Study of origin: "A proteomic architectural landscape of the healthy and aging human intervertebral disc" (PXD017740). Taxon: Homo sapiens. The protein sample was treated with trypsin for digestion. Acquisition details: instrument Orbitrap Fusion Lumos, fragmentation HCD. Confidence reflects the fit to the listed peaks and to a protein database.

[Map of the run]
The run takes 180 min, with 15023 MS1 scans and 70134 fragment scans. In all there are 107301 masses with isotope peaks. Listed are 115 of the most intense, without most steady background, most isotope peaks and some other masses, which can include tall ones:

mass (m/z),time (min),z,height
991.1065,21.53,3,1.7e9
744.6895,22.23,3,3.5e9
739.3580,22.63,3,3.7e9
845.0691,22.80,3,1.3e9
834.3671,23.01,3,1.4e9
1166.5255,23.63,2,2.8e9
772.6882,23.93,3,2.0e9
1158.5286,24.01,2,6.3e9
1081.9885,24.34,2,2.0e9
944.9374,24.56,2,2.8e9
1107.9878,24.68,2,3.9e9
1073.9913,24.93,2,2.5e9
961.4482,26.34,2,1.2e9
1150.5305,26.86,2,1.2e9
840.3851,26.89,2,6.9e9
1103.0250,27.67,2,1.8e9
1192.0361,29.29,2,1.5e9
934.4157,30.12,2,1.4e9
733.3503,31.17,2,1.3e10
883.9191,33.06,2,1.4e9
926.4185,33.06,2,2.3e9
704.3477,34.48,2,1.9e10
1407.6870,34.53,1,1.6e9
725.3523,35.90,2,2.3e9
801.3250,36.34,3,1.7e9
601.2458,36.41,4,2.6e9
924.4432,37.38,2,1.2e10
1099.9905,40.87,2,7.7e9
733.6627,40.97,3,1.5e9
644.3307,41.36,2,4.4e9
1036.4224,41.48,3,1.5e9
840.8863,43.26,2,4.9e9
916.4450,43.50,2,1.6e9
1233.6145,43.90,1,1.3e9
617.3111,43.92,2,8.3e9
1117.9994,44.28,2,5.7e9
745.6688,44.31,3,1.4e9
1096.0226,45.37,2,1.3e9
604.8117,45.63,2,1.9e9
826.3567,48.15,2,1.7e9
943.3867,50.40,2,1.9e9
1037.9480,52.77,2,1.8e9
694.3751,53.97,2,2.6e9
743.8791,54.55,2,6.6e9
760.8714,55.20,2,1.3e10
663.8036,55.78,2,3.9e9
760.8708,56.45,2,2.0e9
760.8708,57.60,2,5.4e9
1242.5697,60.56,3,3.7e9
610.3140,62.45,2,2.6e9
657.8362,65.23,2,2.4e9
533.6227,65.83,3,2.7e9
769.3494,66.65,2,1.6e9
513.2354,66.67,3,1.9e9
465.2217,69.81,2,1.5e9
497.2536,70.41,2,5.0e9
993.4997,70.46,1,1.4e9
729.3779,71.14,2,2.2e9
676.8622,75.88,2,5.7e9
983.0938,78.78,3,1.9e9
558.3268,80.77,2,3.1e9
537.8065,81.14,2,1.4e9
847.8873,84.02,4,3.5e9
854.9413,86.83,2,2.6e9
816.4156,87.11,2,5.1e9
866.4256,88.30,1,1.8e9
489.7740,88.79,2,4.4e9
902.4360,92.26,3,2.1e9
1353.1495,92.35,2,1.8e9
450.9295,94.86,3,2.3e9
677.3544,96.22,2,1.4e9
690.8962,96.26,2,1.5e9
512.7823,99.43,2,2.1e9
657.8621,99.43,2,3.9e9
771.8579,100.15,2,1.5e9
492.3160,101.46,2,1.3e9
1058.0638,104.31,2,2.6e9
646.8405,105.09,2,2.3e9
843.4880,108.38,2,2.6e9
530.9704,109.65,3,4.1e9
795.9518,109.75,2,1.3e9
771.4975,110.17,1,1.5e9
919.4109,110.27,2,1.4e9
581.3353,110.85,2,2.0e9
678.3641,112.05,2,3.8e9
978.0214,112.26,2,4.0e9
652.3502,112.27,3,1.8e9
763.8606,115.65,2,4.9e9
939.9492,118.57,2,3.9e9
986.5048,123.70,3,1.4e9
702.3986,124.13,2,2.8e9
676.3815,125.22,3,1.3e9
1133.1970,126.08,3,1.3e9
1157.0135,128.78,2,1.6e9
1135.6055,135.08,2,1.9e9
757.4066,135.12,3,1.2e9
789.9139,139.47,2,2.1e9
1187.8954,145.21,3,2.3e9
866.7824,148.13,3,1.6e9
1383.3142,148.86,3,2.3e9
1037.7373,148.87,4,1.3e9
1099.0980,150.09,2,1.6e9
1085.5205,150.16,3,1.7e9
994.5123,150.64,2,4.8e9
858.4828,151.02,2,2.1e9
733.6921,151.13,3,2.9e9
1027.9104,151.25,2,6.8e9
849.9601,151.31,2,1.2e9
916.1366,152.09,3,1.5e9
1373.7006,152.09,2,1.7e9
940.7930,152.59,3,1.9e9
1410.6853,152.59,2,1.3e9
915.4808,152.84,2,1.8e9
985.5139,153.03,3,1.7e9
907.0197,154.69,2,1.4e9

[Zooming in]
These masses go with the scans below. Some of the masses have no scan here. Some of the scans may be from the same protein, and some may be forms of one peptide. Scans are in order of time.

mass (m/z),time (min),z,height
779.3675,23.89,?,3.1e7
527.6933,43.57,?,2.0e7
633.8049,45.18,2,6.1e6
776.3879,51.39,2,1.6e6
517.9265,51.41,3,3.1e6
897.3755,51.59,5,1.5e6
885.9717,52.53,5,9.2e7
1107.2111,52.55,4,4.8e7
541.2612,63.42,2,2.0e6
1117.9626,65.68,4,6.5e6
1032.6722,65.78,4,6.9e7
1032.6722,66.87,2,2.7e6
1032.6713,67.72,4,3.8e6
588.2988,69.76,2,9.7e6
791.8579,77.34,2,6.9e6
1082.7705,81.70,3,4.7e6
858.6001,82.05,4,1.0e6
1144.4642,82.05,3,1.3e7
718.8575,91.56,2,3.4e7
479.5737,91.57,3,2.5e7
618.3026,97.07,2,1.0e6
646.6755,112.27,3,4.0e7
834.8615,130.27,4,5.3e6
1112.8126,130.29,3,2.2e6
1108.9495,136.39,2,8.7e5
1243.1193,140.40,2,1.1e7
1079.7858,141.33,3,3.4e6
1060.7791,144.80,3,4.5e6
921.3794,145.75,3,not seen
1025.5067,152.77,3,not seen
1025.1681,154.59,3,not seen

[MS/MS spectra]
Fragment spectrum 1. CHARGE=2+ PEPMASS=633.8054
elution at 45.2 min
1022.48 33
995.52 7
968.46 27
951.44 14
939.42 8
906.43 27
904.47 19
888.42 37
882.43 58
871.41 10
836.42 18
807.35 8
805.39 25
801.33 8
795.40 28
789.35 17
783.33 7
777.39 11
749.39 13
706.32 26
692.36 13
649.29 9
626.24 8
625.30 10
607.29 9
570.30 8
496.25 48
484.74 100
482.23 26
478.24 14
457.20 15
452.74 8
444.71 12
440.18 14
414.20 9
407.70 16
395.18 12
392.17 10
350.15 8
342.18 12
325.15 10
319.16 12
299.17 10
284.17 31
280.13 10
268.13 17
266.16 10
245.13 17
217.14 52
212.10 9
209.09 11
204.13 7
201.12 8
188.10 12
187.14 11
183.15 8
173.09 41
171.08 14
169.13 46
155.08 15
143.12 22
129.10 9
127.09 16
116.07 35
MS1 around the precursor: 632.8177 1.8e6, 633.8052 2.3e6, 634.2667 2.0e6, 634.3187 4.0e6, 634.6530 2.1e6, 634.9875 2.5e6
Potential peptides:
  IMADSGPIYD(+57.02)K (0.45)
  IMADSGPIYDK(+57.02) (0.30)
  something unlisted (0.25)
From: Thrombospondin-1 (THBS1, P07996), if the peptide is right
Peak assignments (best match):
217.14: a2
1022.48: y9
482.23: y3
836.42: y7
245.13: b2
951.44: y8
749.39: y6
692.36: y5
319.16: y2
625.30: parent-17(2+)
129.10: y1-18

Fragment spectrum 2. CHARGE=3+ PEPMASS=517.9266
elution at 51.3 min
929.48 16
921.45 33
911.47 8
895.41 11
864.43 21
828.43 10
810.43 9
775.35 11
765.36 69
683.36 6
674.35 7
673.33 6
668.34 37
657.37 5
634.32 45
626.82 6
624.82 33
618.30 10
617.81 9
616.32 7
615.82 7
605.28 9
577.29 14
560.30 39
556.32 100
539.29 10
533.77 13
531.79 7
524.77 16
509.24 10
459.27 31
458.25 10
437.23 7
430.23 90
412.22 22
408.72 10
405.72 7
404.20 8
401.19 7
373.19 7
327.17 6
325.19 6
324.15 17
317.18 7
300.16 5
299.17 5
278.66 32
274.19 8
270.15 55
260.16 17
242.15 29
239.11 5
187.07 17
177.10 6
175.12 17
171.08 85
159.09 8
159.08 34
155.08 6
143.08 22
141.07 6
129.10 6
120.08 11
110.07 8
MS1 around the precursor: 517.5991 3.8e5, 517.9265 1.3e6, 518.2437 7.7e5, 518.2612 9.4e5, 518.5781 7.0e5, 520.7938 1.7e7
Potential peptides:
  N(+0.98)ALWHTGNTPGQVR (0.98)
From: Thrombospondin-1 (THBS1, P07996) (or a close relative)
Peak assignments:
556.32: y5
159.08: a2
278.66: y5(2+)
459.27: y4
187.07: b2
175.12: y1
524.77: y10-18(2+)
929.48: y9
533.77: y10(2+)
895.41: b8
618.30: y11-17(2+)
539.29: y5-17
828.43: y8
810.43: y8-18
617.81: y11-18(2+)
110.07: imm(H)
159.09: imm(W)
911.47: y9-18
274.19: y2
437.23: LWH internal
674.35: y12-18(2+)
405.72: y8-18(2+)
626.82: y11(2+)
683.36: y12(2+)
300.16: b3
657.37: y6

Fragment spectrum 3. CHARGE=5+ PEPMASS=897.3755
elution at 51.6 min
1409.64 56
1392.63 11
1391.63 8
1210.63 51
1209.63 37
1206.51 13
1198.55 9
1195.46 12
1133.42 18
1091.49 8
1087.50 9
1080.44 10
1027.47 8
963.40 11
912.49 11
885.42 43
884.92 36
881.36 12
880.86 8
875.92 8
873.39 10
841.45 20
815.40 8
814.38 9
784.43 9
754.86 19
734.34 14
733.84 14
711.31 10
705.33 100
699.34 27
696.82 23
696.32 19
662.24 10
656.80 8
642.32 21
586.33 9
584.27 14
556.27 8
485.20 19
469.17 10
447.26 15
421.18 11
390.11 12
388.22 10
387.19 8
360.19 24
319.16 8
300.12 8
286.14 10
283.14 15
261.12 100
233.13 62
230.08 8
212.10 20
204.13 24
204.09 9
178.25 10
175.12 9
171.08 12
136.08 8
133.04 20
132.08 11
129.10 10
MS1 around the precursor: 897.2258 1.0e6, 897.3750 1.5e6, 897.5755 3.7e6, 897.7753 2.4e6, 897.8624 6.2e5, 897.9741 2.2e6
Potential peptides: no confident match

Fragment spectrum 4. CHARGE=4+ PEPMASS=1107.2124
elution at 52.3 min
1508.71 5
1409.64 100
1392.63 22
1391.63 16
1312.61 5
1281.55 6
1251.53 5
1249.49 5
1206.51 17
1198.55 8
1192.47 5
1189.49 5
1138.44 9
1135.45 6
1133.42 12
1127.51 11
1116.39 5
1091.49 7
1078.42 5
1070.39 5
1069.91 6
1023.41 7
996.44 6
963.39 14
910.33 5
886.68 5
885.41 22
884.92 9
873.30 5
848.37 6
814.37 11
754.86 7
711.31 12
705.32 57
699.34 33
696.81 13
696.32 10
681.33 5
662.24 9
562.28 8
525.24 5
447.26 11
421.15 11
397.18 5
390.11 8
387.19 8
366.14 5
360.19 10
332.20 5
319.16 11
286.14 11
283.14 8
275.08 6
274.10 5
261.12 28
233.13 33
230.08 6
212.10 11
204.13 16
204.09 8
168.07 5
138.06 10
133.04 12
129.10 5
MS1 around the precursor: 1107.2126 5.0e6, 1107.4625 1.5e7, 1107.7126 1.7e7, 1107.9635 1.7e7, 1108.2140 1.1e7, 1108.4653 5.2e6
Potential peptides:
  IGDTC(+57.02)DNNQDIDEDGHQNNLDNC(+57.02)PYVPNANQADHDKDGK (0.99)
From: Thrombospondin-1 (THBS1, P07996)
Peak assignments:
1409.64: y13
705.32: y13(2+)
699.34: y6
233.13: PY-28 internal
261.12: PY internal
885.41: y8
1392.63: y13-17
204.13: y2
1391.63: y13-18
696.81: y13-17(2+)
133.04: imm(C(cam))
1133.42: b10
1127.51: y10
286.14: b3
814.37: y7
319.16: y3
212.10: PN internal
447.26: y4
421.15: C(+57.02)PY internal
360.19: PYV internal
696.32: y13-18(2+)
662.24: b6
884.92: y16(2+)
283.14: PNA internal
1198.55: y11
387.19: b4
562.28: y5
390.11: C(+57.02)DN internal
754.86: y14(2+)
996.44: y9-17
1069.91: b19-17(2+)
275.08: NC(+57.02) internal
230.08: DN internal
1192.47: b21(2+)
873.30: b8-17
397.18: PNAN internal
681.33: y6-18
129.10: y1-18
1508.71: y14
1116.39: b10-17
274.10: GDT internal
525.24: PNANQ internal
1249.49: b22(2+)
1078.42: b19(2+)

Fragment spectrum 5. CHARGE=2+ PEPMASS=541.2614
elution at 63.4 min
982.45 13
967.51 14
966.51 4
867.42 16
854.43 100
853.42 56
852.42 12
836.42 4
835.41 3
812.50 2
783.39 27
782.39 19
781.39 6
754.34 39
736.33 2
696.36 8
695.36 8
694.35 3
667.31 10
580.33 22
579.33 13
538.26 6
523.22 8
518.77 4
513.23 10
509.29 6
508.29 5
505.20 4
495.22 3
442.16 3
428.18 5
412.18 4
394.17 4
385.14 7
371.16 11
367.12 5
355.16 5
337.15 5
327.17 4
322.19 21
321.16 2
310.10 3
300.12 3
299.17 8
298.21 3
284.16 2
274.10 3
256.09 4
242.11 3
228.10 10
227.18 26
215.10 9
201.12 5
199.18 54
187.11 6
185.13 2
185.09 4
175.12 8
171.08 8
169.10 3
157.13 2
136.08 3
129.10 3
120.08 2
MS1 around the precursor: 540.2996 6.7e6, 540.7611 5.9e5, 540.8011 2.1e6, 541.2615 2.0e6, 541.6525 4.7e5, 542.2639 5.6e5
Potential peptides:
  VDISETDFR (0.99)
From: Thrombospondin-1 (THBS1, P07996)
Peak assignments:
754.34: y6
322.19: y2
867.42: y7
982.45: y8
667.31: y5
215.10: b2
175.12: y1
538.26: y4
187.11: a2
736.33: y6-18
120.08: imm(F)

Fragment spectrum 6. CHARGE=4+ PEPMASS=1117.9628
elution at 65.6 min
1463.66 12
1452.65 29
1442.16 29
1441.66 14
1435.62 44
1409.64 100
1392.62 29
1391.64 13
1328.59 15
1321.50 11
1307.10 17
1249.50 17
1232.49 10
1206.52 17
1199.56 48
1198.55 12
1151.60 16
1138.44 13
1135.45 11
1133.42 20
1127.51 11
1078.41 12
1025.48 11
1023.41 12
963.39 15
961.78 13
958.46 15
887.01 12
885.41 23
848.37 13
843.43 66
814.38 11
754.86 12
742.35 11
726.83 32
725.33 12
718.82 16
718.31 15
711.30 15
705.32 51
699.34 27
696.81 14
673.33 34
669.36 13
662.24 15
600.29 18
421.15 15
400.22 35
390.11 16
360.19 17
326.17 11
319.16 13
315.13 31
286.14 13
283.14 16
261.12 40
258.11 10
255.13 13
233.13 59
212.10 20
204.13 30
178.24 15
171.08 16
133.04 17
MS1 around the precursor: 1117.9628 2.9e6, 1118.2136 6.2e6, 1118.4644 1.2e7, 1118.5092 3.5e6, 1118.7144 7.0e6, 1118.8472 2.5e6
Potential peptides: no peptide assigned

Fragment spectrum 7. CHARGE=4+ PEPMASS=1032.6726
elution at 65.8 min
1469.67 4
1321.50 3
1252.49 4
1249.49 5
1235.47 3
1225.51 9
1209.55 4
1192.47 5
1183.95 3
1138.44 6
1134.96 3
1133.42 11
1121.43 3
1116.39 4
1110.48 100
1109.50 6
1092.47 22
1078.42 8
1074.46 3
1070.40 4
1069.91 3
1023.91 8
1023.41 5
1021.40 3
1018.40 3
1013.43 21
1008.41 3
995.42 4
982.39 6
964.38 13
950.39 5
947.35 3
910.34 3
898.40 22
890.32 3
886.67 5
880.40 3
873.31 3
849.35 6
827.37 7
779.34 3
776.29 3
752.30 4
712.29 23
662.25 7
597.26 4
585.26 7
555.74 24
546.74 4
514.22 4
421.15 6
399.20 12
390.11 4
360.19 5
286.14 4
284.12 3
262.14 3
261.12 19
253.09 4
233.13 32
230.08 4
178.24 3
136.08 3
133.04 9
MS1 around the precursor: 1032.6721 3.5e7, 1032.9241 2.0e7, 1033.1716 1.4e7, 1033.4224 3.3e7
Potential peptides:
  IGDTC(+57.02)DNNQDIDEDGHQNNLDNC(+57.02)PYVPN(+0.98)ANQADHDK isolated at M+1 (0.90)
From: Thrombospondin-1 (THBS1, P07996)
Peak assignments:
1110.48: y10
233.13: PY-28 internal
555.74: y10(2+)
898.40: y8
1092.47: y10-18
1013.43: y9
261.12: PY internal
964.38: b17(2+)
399.20: y3
1133.42: b10
133.04: imm(C(cam))
1078.42: b19(2+)
662.25: b6
585.26: y5
827.37: y7
421.15: C(+57.02)PY internal
360.19: PYV internal
1192.47: b21(2+)
1249.49: b22(2+)
995.42: y9-18
1070.40: b19-17(2+) iso1
597.26: PN(+0.98)ANQA internal
1209.55: y11
286.14: b3
546.74: y10-18(2+)
390.11: C(+57.02)DN internal
253.09: DH internal
514.22: y4
230.08: DN internal
1469.67: y13
1116.39: b10-17
1018.40: b9
262.14: y2
880.40: y8-18
1134.96: b20(2+)
873.31: b8-17
1069.91: b19-17(2+)
1021.40: b18(2+)
1183.95: b21-17(2+)
890.32: b8
136.08: imm(Y)
284.12: PN(+0.98)A internal
776.29: b7

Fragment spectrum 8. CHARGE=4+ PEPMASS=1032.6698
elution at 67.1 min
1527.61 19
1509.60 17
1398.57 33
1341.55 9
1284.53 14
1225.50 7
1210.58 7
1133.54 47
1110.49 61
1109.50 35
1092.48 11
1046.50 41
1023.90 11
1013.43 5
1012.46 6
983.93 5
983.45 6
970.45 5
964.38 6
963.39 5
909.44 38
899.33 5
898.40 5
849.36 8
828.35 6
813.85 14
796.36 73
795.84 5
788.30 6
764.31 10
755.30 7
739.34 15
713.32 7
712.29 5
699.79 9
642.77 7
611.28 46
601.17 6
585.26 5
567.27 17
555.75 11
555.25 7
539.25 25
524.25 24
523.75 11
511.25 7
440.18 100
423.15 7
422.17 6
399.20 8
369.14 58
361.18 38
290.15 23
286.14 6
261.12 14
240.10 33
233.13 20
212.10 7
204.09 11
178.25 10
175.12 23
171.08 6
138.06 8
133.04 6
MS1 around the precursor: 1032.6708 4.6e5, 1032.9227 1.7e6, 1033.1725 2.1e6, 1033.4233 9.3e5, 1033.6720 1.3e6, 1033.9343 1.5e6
Potential peptides: unassigned

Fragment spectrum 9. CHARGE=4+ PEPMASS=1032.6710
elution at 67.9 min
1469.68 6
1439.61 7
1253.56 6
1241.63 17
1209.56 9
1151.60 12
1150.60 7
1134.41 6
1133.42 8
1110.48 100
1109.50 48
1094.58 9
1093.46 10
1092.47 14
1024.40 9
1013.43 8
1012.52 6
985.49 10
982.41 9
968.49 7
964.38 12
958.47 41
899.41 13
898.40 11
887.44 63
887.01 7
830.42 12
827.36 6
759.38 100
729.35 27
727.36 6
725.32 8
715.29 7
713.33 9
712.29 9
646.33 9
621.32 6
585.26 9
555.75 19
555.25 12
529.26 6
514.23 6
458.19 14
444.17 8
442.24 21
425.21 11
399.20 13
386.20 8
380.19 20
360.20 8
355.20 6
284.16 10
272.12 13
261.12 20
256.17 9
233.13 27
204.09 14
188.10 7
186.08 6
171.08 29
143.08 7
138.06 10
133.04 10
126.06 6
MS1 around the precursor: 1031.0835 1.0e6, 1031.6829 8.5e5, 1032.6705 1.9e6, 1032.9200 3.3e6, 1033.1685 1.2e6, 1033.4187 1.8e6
Potential peptides:
  IGDTC(+57.02)DNNQDIDEDGHQNNLDNC(+57.02)PYVPN(+0.98)ANQADHDK isolated at M+1 (0.75)
  something unlisted (0.25)
From: Thrombospondin-1 (THBS1, P07996), if the peptide is right
Peak assignments:
1110.48: y10
555.75: y10(2+)
1092.47: y10-18
399.20: y3
899.41: y8 iso1
964.38: b17(2+)
898.40: y8
133.04: imm(C(cam))
1093.46: y10-17
1209.56: y11
585.26: y5
713.33: y6
1013.43: y9
1133.42: b10
514.23: y4
827.36: y7
1469.68: y13

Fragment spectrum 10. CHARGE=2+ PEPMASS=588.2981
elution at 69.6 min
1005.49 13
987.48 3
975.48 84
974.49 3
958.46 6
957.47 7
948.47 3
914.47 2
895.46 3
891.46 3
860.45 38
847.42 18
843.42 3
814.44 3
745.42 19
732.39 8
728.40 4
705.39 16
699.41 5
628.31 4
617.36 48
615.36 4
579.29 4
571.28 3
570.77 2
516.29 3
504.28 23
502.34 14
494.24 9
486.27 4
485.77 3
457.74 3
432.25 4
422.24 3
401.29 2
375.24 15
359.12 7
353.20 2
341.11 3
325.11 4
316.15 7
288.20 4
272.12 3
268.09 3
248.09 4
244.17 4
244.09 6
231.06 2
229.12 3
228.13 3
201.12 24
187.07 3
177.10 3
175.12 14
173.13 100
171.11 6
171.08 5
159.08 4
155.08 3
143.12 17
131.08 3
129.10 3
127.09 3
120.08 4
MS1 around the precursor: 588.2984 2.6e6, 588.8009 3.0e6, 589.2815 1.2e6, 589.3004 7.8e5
Potential peptides:
  GLGTDDN(+0.98)TLIR (0.99)
From: Annexin A4 (ANXA4, P09525)
Peak assignments:
617.36: y5
847.42: y7
143.12: a2
175.12: y1
502.34: y4
1005.49: y9
494.24: y9-18(2+)
732.39: y6
171.11: b2
288.20: y2
579.29: parent-18(2+)
228.13: b3
948.47: y8
987.48: y9-18
401.29: y3

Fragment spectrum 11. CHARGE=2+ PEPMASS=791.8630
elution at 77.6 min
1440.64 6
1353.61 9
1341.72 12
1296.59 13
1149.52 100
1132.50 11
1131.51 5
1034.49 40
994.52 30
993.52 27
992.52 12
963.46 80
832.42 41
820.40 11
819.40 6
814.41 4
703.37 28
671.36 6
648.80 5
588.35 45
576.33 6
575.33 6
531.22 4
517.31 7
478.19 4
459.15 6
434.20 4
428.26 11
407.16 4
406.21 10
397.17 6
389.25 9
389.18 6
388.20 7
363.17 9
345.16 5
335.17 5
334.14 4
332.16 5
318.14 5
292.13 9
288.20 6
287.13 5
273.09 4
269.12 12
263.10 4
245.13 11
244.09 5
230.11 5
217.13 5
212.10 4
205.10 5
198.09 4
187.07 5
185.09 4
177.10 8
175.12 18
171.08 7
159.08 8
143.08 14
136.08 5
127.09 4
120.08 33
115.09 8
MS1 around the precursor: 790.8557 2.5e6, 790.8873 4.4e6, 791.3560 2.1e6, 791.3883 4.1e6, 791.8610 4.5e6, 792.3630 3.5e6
Potential peptides:
  AASGFN(+0.98)AMEDAQTLR (0.99)
From: Annexin A4 (ANXA4, P09525)
Peak assignments:
1149.52: y10
963.46: y8
588.35: y5
832.42: y7
1034.49: y9
120.08: imm(F)
703.37: y6
175.12: y1
143.08: b2
1296.59: y11
269.12: b4-18
1132.50: y10-17
406.21: a5
389.25: y3
1353.61: y12
363.17: ASGF internal
292.13: SGF internal
177.10: GF-28 internal
159.08: AS internal
115.09: a2
517.31: y4
1440.64: y13
288.20: y2
1131.51: y10-18
287.13: b4
187.07: N(+0.98)A internal
205.10: GF internal
648.80: y11(2+)
230.11: b3
407.16: SGFN(+0.98) internal
334.14: FN(+0.98)A internal
434.20: b5
814.41: y7-18
263.10: FN(+0.98) internal
212.10: b3-18
531.22: b6-18

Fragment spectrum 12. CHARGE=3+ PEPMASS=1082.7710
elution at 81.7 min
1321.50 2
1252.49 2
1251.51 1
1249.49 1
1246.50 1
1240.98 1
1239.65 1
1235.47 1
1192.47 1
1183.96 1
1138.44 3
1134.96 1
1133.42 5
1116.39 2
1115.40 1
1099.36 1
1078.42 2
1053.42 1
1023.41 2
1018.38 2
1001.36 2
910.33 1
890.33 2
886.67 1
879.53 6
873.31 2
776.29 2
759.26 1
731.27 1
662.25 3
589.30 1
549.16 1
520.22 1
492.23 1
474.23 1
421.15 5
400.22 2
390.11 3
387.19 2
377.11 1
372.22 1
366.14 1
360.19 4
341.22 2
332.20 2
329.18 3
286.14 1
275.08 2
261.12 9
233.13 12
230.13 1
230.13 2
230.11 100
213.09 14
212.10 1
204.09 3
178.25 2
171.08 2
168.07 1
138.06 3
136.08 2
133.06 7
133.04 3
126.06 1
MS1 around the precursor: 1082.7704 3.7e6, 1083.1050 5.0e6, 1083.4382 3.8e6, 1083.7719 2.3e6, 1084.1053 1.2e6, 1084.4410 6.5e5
Compared with scan 4, this peptide measures about 1179.53 Da lighter. Shared peaks include that scan's b3, b4, b6, b10, b19(2+), b21(2+) and b22(2+). Shifted by that mass: scan 4's y13 to 230.11 (y2 here), y14 to 329.18 (y3 here).
Potential peptides:
  IGDTC(+57.02)DNNQDIDEDGHQNNLDNC(+57.02)PYVPN (0.99)
From: Thrombospondin-1 (THBS1, P07996)
Peak assignments:
230.11: y2
213.09: y2-17
233.13: PY-28 internal
261.12: PY internal
133.06: y1
421.15: C(+57.02)PY internal
1133.42: b10
360.19: PYV internal
390.11: C(+57.02)DN internal
329.18: y3
662.25: b6
133.04: imm(C(cam))
1116.39: b10-17
387.19: b4
275.08: NC(+57.02) internal
1001.36: b9-17
890.33: b8
873.31: b8-17
1078.42: b19(2+)
136.08: imm(Y)
776.29: b7
520.22: C(+57.02)PYV internal
286.14: b3
589.30: y5
1246.50: b11
1192.47: b21(2+)
1115.40: b10-18
377.11: DTC(+57.02) internal
1249.49: b22(2+)
1183.96: b21-17(2+)
759.26: b7-17
1240.98: b22-17(2+)
1134.96: b20(2+)
474.23: y4-18
212.10: y2-18

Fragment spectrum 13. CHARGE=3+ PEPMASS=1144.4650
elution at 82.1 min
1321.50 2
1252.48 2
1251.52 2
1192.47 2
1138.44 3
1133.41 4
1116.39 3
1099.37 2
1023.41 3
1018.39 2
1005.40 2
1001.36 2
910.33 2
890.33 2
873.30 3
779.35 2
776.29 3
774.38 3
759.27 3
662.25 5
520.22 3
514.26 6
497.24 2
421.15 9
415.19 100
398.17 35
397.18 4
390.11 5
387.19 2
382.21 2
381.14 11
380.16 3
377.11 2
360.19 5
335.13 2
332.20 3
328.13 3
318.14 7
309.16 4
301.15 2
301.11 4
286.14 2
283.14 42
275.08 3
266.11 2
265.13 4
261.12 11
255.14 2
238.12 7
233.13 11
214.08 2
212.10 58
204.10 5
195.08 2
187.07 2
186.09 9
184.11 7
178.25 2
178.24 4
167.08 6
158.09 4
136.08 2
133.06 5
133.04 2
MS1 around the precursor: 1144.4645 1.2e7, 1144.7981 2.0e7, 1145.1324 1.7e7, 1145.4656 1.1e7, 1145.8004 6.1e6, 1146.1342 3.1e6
Against scan 12, the neutral mass is about 185.08 Da heavier. Shared peaks include scan 12's b3, b4, b6, b7, b8, b10, b21(2+) and y1. Moved by the same mass: that scan's y2 to 415.19 (y4 here), y3 to 514.26 (y5 here), y5 to 774.38 (y7 here).
Potential peptides:
  IGDTC(+57.02)DNNQDIDEDGHQNNLDNC(+57.02)PYVPNAN (0.90)
From: Thrombospondin-1 (THBS1, P07996)
Peak assignments:
415.19: y4
212.10: PN internal
283.14: PNA internal
398.17: y4-17
261.12: PY internal
233.13: PY-28 internal
186.09: y2-18
421.15: C(+57.02)PY internal
184.11: PN-28 internal
318.14: y3
514.26: y5
360.19: PYV internal
390.11: C(+57.02)DN internal
133.06: y1
204.10: y2
662.25: b6
1133.41: b10
301.11: y3-17
397.18: y4-18
275.08: NC(+57.02) internal
776.29: b7
873.30: b8-17
520.22: C(+57.02)PYV internal
1116.39: b10-17
774.38: y7
759.27: b7-17
133.04: imm(C(cam))
1018.39: b9
1192.47: b21(2+)
187.07: y2-17
1001.36: b9-17
497.24: y5-17
890.33: b8
377.11: DTC(+57.02) internal
136.08: imm(Y)
387.19: b4
382.21: VPNA internal
286.14: b3

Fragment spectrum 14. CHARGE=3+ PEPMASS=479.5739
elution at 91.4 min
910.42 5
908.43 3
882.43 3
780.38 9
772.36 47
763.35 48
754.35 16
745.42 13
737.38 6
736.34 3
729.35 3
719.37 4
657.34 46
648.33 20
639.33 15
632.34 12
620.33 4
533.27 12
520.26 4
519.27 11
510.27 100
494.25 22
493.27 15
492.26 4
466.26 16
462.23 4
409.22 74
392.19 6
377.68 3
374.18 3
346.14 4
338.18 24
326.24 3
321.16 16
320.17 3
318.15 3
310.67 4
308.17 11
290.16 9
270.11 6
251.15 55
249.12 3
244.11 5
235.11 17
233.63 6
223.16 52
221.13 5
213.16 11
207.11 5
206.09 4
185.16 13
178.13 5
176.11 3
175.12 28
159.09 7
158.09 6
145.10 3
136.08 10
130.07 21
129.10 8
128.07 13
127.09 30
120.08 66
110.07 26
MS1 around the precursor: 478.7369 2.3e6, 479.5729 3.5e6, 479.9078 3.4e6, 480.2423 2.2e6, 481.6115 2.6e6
Potential peptides:
  HIGWK(+43.01)DFTAYR (0.90)
From: Thrombospondin-1 (THBS1, P07996)
Peak assignments:
510.27: y4
409.22: y3
120.08: imm(F)
251.15: b2
223.16: a2
763.35: b6-17
772.36: y6
657.34: y5
175.12: y1
110.07: imm(H)
338.18: y2
494.25: b4
648.33: b5-17
235.11: AY internal
754.35: y6-18
466.26: a4
321.16: y2-17
639.33: y5-18
308.17: b3
136.08: imm(Y)
780.38: b6
290.16: b3-18
159.09: imm(W)
392.19: y3-17
158.09: y1-17
910.42: b7-17
244.11: GW internal
207.11: AY-28 internal
221.13: FT-28 internal
492.26: y4-18
320.17: y5-18(2+)
249.12: FT internal
377.68: y6-18(2+)

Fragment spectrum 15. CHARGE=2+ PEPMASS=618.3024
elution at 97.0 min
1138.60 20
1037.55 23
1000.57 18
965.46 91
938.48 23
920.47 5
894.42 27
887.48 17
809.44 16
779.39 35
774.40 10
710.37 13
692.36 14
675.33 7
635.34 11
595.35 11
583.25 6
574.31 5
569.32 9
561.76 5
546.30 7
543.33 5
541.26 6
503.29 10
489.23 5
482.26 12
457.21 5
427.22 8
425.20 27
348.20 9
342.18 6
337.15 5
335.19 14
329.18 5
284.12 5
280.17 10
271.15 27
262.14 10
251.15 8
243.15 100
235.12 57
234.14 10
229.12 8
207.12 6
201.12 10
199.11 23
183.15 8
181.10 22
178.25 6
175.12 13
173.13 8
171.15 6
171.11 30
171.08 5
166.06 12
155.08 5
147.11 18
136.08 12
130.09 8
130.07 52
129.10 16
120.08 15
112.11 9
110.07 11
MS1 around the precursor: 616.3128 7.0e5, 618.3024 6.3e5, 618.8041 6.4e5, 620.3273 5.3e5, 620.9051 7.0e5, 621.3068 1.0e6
Potential peptides:
  (+26.02)-IMADSGPIYDK (0.75)
  something unlisted (0.25)
From: Thrombospondin-1 (THBS1, P07996), if the peptide is right
Peak assignments:
243.15: a2
965.46: y9
779.39: y7
425.20: y3
894.42: y8
271.15: b2
147.11: y1
129.10: y1-18
692.36: y6
136.08: imm(Y)
635.34: y5
262.14: y2
112.11: a1
130.09: y1-17
675.33: y6-17
342.18: b3
583.25: b6-18
489.23: PIYD internal
155.08: GP internal
457.21: b4

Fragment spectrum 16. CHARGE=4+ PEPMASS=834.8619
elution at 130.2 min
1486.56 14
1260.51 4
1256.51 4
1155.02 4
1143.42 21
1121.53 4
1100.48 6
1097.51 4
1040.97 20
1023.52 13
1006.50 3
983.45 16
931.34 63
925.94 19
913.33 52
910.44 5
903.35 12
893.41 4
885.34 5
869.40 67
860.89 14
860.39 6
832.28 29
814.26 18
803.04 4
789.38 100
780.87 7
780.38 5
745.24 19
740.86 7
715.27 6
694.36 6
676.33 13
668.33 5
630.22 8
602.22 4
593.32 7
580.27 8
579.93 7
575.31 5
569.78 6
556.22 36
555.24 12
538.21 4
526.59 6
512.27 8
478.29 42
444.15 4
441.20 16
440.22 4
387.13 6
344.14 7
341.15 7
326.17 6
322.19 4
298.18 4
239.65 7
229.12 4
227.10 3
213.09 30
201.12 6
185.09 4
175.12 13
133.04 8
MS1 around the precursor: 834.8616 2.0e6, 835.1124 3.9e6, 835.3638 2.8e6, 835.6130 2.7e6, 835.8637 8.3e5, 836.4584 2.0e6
Potential peptides:
  DDFDHDSVPDIDDIC(+57.02)PENVDISETDFRR (0.99)
From: Thrombospondin-1 (THBS1, P07996)
Peak assignments:
789.38: y13(2+)
869.40: y14(2+)
931.34: b8
913.33: b8-18
478.29: y3
556.22: PDIDD internal
213.09: PD internal
832.28: b7
1143.42: b10
1040.97: y17(2+)
925.94: y15(2+)
745.24: b6
814.26: b7-18
441.20: PDID internal
983.45: y16(2+)
860.89: y14-17(2+)
1486.56: b13
1023.52: y8
175.12: y1
676.33: y11(2+)
903.35: a8
555.24: PENVD internal
512.27: y8(2+)
630.22: b5
580.27: y14(3+) iso1
133.04: imm(C(cam))
780.87: y13-17(2+)
239.65: y3(2+)
740.86: y12(2+)
593.32: y4
344.14: DID internal
341.15: PEN internal
579.93: y14(3+)
860.39: y14-18(2+)
201.12: IS internal
694.36: y5
326.17: PDI internal
387.13: C(+57.02)PE internal
526.59: y13(3+)
569.78: y9(2+)
575.31: y4-18
910.44: y7
668.33: PENVDI internal
780.38: y13-18(2+)
602.22: a5
893.41: y7-17
1256.51: b11
185.09: PD-28 internal
1097.51: y18(2+)
1155.02: y19(2+)
440.22: PENV internal
229.12: DI internal
1121.53: y9-17
1006.50: y8-17
227.10: PE internal

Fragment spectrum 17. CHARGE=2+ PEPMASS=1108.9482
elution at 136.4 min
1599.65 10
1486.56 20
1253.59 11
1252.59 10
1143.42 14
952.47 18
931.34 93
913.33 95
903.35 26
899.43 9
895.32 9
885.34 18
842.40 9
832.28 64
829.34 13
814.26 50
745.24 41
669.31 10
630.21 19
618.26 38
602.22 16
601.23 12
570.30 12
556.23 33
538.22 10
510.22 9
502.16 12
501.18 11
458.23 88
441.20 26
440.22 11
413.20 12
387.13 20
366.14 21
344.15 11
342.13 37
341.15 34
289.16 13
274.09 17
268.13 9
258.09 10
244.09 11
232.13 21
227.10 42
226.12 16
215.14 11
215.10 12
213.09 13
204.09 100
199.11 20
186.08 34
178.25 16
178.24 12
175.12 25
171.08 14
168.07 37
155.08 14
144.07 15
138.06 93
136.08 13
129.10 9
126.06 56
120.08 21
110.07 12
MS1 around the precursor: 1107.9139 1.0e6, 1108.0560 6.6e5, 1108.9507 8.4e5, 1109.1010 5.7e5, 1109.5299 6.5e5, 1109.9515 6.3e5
Against scan 16, this peptide measures about 1119.54 Da lighter. Recurring here: that scan's b5, b6, b7, b8, b10 and b13.
Potential peptides:
  DDFDHDSVPDIDDIC(+57.02)PENV (0.99)
From: Thrombospondin-1 (THBS1, P07996)
Peak assignments:
913.33: b8-18
931.34: b8
458.23: y4
832.28: b7
814.26: b7-18
227.10: PE internal
745.24: b6
618.26: y5
341.15: PEN internal
556.23: PDIDD internal
441.20: y4-17
903.35: a8
120.08: imm(F)
232.13: y2
387.13: C(+57.02)PE internal
1486.56: b13
199.11: PE-28 internal
630.21: b5
602.22: a5
1143.42: b10
829.34: y7-17
213.09: PD internal
215.10: y2-17
110.07: imm(H)
601.23: y5-17
344.15: y3-17
440.22: y4-18
244.09: EN internal
501.18: C(+57.02)PEN internal
258.09: C(+57.02)P internal
1599.65: b14
669.31: PDIDDI internal

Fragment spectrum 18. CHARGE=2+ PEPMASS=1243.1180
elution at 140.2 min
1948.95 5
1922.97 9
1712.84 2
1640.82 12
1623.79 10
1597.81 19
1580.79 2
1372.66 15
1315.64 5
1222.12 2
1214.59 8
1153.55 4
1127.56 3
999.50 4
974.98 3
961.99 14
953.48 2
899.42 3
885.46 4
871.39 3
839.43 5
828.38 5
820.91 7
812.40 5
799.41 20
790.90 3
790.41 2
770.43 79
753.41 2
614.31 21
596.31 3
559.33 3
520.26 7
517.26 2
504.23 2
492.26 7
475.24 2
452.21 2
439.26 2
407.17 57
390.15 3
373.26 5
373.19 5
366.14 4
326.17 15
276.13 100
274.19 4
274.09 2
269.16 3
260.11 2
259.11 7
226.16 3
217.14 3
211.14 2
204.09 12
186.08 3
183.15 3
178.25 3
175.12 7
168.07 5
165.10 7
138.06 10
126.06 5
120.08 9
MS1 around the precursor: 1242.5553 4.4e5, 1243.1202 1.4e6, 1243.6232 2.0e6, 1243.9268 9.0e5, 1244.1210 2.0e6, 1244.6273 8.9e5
Potential peptides: not identified

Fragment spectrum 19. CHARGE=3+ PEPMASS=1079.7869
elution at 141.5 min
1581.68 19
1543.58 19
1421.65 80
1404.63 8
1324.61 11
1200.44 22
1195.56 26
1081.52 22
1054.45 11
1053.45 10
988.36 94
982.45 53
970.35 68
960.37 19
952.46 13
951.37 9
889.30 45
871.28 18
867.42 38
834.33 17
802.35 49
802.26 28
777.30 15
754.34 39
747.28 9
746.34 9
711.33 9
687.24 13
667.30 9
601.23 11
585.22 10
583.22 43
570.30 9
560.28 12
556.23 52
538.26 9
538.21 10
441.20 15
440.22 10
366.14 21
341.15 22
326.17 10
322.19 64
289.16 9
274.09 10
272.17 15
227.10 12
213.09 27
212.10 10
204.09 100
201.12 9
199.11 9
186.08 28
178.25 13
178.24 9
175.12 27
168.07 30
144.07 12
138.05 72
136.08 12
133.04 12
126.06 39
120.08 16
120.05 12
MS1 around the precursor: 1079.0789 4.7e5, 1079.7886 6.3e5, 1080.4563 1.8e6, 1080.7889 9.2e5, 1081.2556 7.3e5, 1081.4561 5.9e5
Potential peptides:
  (+57.02)-DDFDHDSVPDIDDIC(+57.02)PENVDISETDFR (0.45)
  DDFDH(+57.02)DSVPDIDDIC(+57.02)PENVDISETDFR (0.25)
  something unlisted (0.30)
From: Thrombospondin-1 (THBS1, P07996), if the peptide is right
Peak assignments (best match):
988.36: b8
1421.65: y12
970.35: b8-18
322.19: y2
982.45: y8
556.23: PDIDD internal
889.30: b7
754.34: y6
867.42: y7
802.26: b6
175.12: y1
213.09: PD internal
1195.56: y10
1200.44: b10
341.15: PEN internal
1081.52: y9
960.37: a8
1581.68: y13
1543.58: b13
871.28: b7-18
120.08: imm(F)
441.20: PDID internal
687.24: b5
133.04: imm(C(cam))
227.10: PE internal
1324.61: y11
440.22: PENV internal
326.17: PDI internal
538.26: y4
711.33: y12(2+)
199.11: PE-28 internal
667.30: y5
201.12: IS internal
1404.63: y12-17

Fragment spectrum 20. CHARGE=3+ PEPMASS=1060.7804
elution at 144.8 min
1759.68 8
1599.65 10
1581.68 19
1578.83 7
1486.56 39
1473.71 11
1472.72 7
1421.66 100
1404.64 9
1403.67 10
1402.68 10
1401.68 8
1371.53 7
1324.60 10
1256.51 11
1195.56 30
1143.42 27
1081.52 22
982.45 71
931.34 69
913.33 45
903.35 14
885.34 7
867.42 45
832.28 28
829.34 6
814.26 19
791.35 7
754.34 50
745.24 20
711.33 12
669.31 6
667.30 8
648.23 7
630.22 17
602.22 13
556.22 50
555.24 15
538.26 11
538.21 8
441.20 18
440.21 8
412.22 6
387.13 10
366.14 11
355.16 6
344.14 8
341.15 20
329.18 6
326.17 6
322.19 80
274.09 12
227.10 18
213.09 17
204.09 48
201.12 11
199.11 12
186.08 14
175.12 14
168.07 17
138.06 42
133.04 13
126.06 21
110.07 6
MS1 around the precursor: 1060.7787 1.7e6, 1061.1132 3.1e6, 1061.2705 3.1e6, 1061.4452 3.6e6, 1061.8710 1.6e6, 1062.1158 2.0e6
Against scan 16, the neutral mass is about 156.10 Da lighter. The peaks in common include that scan's b5, b6, b7, b8, b10, b11, b13 and y1. Moved by the same mass, divided by the ion's charge: that scan's y3 to 322.19 (y2 here), y5 to 538.26 (y4 here), y7 to 754.34 (y6 here), y8 to 867.42 (y7 here), y13(2+) to 711.33 (y12(2+) here).
Potential peptides:
  DDFDHDSVPDIDDIC(+57.02)PENVDISETDFR (0.99)
From: Thrombospondin-1 (THBS1, P07996)
Peak assignments:
1421.66: y12
322.19: y2
982.45: y8
931.34: b8
754.34: y6
556.22: PDIDD internal
913.33: b8-18
867.42: y7
1486.56: b13
1195.56: y10
832.28: b7
1143.42: b10
1081.52: y9
745.24: b6
341.15: PEN internal
814.26: b7-18
1581.68: y13
441.20: PDID internal
227.10: PE internal
213.09: PD internal
630.22: b5
555.24: PENVD internal
175.12: y1
903.35: a8
133.04: imm(C(cam))
602.22: a5
711.33: y12(2+)
199.11: PE-28 internal
538.26: y4
1256.51: b11
201.12: IS internal
1324.60: y11
387.13: C(+57.02)PE internal
1599.65: b14
1404.64: y12-17
440.21: PENV internal
667.30: y5
344.14: DID internal
1759.68: b15
791.35: y13(2+)
1371.53: b12
669.31: PDIDDI internal
326.17: PDI internal
110.07: imm(H)

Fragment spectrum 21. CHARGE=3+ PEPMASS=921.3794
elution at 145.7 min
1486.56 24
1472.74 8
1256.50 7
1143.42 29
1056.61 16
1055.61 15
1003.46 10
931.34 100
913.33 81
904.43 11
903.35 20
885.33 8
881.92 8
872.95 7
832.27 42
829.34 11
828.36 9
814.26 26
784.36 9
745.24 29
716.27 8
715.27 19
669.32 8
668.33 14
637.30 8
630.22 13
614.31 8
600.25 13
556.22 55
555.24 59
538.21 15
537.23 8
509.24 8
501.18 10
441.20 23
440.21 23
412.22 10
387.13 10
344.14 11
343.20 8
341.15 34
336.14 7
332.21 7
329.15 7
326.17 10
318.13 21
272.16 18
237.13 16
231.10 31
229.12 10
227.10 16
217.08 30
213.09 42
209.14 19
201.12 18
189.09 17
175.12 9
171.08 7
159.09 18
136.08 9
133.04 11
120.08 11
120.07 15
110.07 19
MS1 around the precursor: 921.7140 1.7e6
Against scan 20, this peptide measures about 418.20 Da lighter. Recurring here: scan 20's b5, b6, b7, b8, b10, b11 and b13. Moved by the same mass: that scan's y6 to 336.14 (y3 here), y12 to 1003.46 (y9 here).
Potential peptides:
  DDFDHDSVPDIDDIC(+57.02)PENVDISET (0.90)
From: Thrombospondin-1 (THBS1, P07996)
Peak assignments:
931.34: b8
913.33: b8-18
555.24: PENVD internal
556.22: PDIDD internal
832.27: b7
341.15: PEN internal
231.10: y2-18
1143.42: b10
745.24: b6
814.26: b7-18
1486.56: b13
441.20: PDID internal
440.21: PENV internal
318.13: y3-18
903.35: a8
110.07: imm(H)
120.07: y1
668.33: PENVDI internal
630.22: b5
133.04: imm(C(cam))
344.14: DID internal
120.08: imm(F)
501.18: C(+57.02)PEN internal
1003.46: y9
326.17: PDI internal
387.13: C(+57.02)PE internal
1256.50: b11
329.15: NVD internal
336.14: y3

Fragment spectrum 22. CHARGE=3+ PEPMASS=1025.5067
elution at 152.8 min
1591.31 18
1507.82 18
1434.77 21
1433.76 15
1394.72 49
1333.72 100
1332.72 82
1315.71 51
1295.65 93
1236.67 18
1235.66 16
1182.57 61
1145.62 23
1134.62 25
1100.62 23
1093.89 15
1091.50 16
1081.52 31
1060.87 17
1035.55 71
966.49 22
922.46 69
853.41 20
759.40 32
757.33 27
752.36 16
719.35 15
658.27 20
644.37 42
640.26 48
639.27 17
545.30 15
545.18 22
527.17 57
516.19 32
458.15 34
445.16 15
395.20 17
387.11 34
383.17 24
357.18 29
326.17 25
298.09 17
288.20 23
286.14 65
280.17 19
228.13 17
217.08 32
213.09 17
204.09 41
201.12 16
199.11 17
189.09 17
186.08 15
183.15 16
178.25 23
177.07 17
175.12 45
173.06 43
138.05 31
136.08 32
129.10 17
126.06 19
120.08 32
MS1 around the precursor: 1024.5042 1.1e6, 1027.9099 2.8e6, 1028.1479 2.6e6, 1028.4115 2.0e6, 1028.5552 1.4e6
Potential peptides:
  SELSGNFEQVIVGM(+15.99)MTPTVLYDVQELR isolated at M+3 (0.50)
  SELSGNFEQVIVGMM(+15.99)TPTVLYDVQELR isolated at M+3 (0.45)
From: Annexin A4 (ANXA4, P09525)
Peak assignments (best match):
1333.72: y11 iso1
1332.72: y11
1035.55: y8
922.46: y7
175.12: y1
644.37: y5
217.08: b2
759.40: y6
136.08: imm(Y)
120.08: imm(F)
357.18: EQV internal
1134.62: y9
288.20: y2
1434.77: y12 iso1
189.09: a2
1235.66: y10
1091.50: b10
1433.76: y12
545.30: y4

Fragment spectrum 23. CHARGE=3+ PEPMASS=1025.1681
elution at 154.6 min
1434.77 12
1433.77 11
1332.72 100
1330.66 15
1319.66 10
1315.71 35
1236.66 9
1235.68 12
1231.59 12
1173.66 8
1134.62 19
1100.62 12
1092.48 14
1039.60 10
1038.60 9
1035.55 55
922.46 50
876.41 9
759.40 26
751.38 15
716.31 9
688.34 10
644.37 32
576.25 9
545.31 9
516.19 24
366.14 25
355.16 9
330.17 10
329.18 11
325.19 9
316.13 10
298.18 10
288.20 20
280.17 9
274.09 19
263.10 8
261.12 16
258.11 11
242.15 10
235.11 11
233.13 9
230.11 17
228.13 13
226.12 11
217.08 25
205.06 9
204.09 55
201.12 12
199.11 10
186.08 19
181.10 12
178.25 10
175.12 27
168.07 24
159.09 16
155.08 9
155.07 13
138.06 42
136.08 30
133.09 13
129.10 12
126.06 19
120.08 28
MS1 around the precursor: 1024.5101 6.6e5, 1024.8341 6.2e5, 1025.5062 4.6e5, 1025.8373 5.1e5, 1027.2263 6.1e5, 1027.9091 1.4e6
Potential peptides:
  SELSGN(+0.98)FEQVIVGM(+15.99)MTPTVLYDVQELR isolated at M+1 (0.70)
  SELSGNFEQ(+0.98)VIVGM(+15.99)MTPTVLYDVQELR isolated at M+1 (0.20)
From: Annexin A4 (ANXA4, P09525)
Peak assignments (best match):
1332.72: y11
1035.55: y8
922.46: y7
644.37: y5
136.08: imm(Y)
120.08: imm(F)
175.12: y1
759.40: y6
217.08: b2
288.20: y2
1134.62: y9
230.11: EQ-28 internal
1092.48: b10
228.13: QV internal
1235.68: y10
1434.77: y12 iso1
181.10: TP-18 internal
201.12: LS internal
1433.77: y12
258.11: EQ internal
235.11: N(+0.98)F-28 internal
330.17: b3
199.11: TP internal
1319.66: y23-18(2+)
298.18: PTV internal
545.31: y4
280.17: PTV-18 internal
205.06: GM(+15.99) internal
263.10: N(+0.98)F internal

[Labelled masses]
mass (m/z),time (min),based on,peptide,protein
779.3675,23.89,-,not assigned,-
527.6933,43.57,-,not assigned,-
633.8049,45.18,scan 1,IMADSGPIYD(+57.02)K (only a guess),"THBS1, if the peptide is right"
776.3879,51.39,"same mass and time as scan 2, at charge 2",N(+0.98)ALWHTGNTPGQVR,THBS1 (or a close relative)
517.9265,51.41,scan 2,N(+0.98)ALWHTGNTPGQVR,THBS1 (or a close relative)
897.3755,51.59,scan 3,not assigned,-
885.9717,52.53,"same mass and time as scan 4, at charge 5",IGDTC(+57.02)DNNQDIDEDGHQNNLDNC(+57.02)PYVPNANQADHDKDGK,THBS1
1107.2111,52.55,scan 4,IGDTC(+57.02)DNNQDIDEDGHQNNLDNC(+57.02)PYVPNANQADHDKDGK,THBS1
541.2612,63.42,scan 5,VDISETDFR,THBS1
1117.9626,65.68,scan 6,not assigned,-
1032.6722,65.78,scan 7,IGDTC(+57.02)DNNQDIDEDGHQNNLDNC(+57.02)PYVPN(+0.98)ANQADHDK isolated at M+1,THBS1
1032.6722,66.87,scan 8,not assigned,-
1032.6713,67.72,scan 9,IGDTC(+57.02)DNNQDIDEDGHQNNLDNC(+57.02)PYVPN(+0.98)ANQADHDK isolated at M+1 (uncertain),"THBS1, if the peptide is right"
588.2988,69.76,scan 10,GLGTDDN(+0.98)TLIR,ANXA4
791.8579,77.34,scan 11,AASGFN(+0.98)AMEDAQTLR,ANXA4
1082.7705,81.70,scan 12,IGDTC(+57.02)DNNQDIDEDGHQNNLDNC(+57.02)PYVPN,THBS1
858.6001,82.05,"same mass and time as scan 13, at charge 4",IGDTC(+57.02)DNNQDIDEDGHQNNLDNC(+57.02)PYVPNAN,THBS1
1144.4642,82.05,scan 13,IGDTC(+57.02)DNNQDIDEDGHQNNLDNC(+57.02)PYVPNAN,THBS1
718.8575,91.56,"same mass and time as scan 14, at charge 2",HIGWK(+43.01)DFTAYR,THBS1
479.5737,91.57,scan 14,HIGWK(+43.01)DFTAYR,THBS1
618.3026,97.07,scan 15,(+26.02)-IMADSGPIYDK (uncertain),"THBS1, if the peptide is right"
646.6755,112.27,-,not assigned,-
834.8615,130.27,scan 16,DDFDHDSVPDIDDIC(+57.02)PENVDISETDFRR,THBS1
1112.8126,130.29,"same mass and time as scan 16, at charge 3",DDFDHDSVPDIDDIC(+57.02)PENVDISETDFRR,THBS1
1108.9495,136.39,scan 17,DDFDHDSVPDIDDIC(+57.02)PENV,THBS1
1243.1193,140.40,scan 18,not assigned,-
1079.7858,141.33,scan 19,(+57.02)-DDFDHDSVPDIDDIC(+57.02)PENVDISETDFR (only a guess),"THBS1, if the peptide is right"
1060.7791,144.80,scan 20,DDFDHDSVPDIDDIC(+57.02)PENVDISETDFR,THBS1
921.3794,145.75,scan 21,DDFDHDSVPDIDDIC(+57.02)PENVDISET,THBS1
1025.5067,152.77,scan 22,SELSGNFEQVIVGM(+15.99)MTPTVLYDVQELR isolated at M+3 (site uncertain),ANXA4
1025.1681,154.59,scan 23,SELSGN(+0.98)FEQVIVGM(+15.99)MTPTVLYDVQELR isolated at M+1 (uncertain),ANXA4

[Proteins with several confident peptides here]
- Scans 2, 4, 5, 7, 12, 13, 14, 16, 17, 20 and 21: 11 peptides of Thrombospondin-1 (THBS1, P07996). These scans cover residues 852-890, 932-959, 1078-1091 and 1099-1109 of its 1170 residues. 1 of the peptides could also come from a close relative. Scans 1, 9, 15 and 19 may belong here too.
- Scans 10, 11, 22 and 23: 3 peptides of Annexin A4 (ANXA4, P09525). These scans cover residues 10-24, 70-96 and 260-270 of its 319 residues.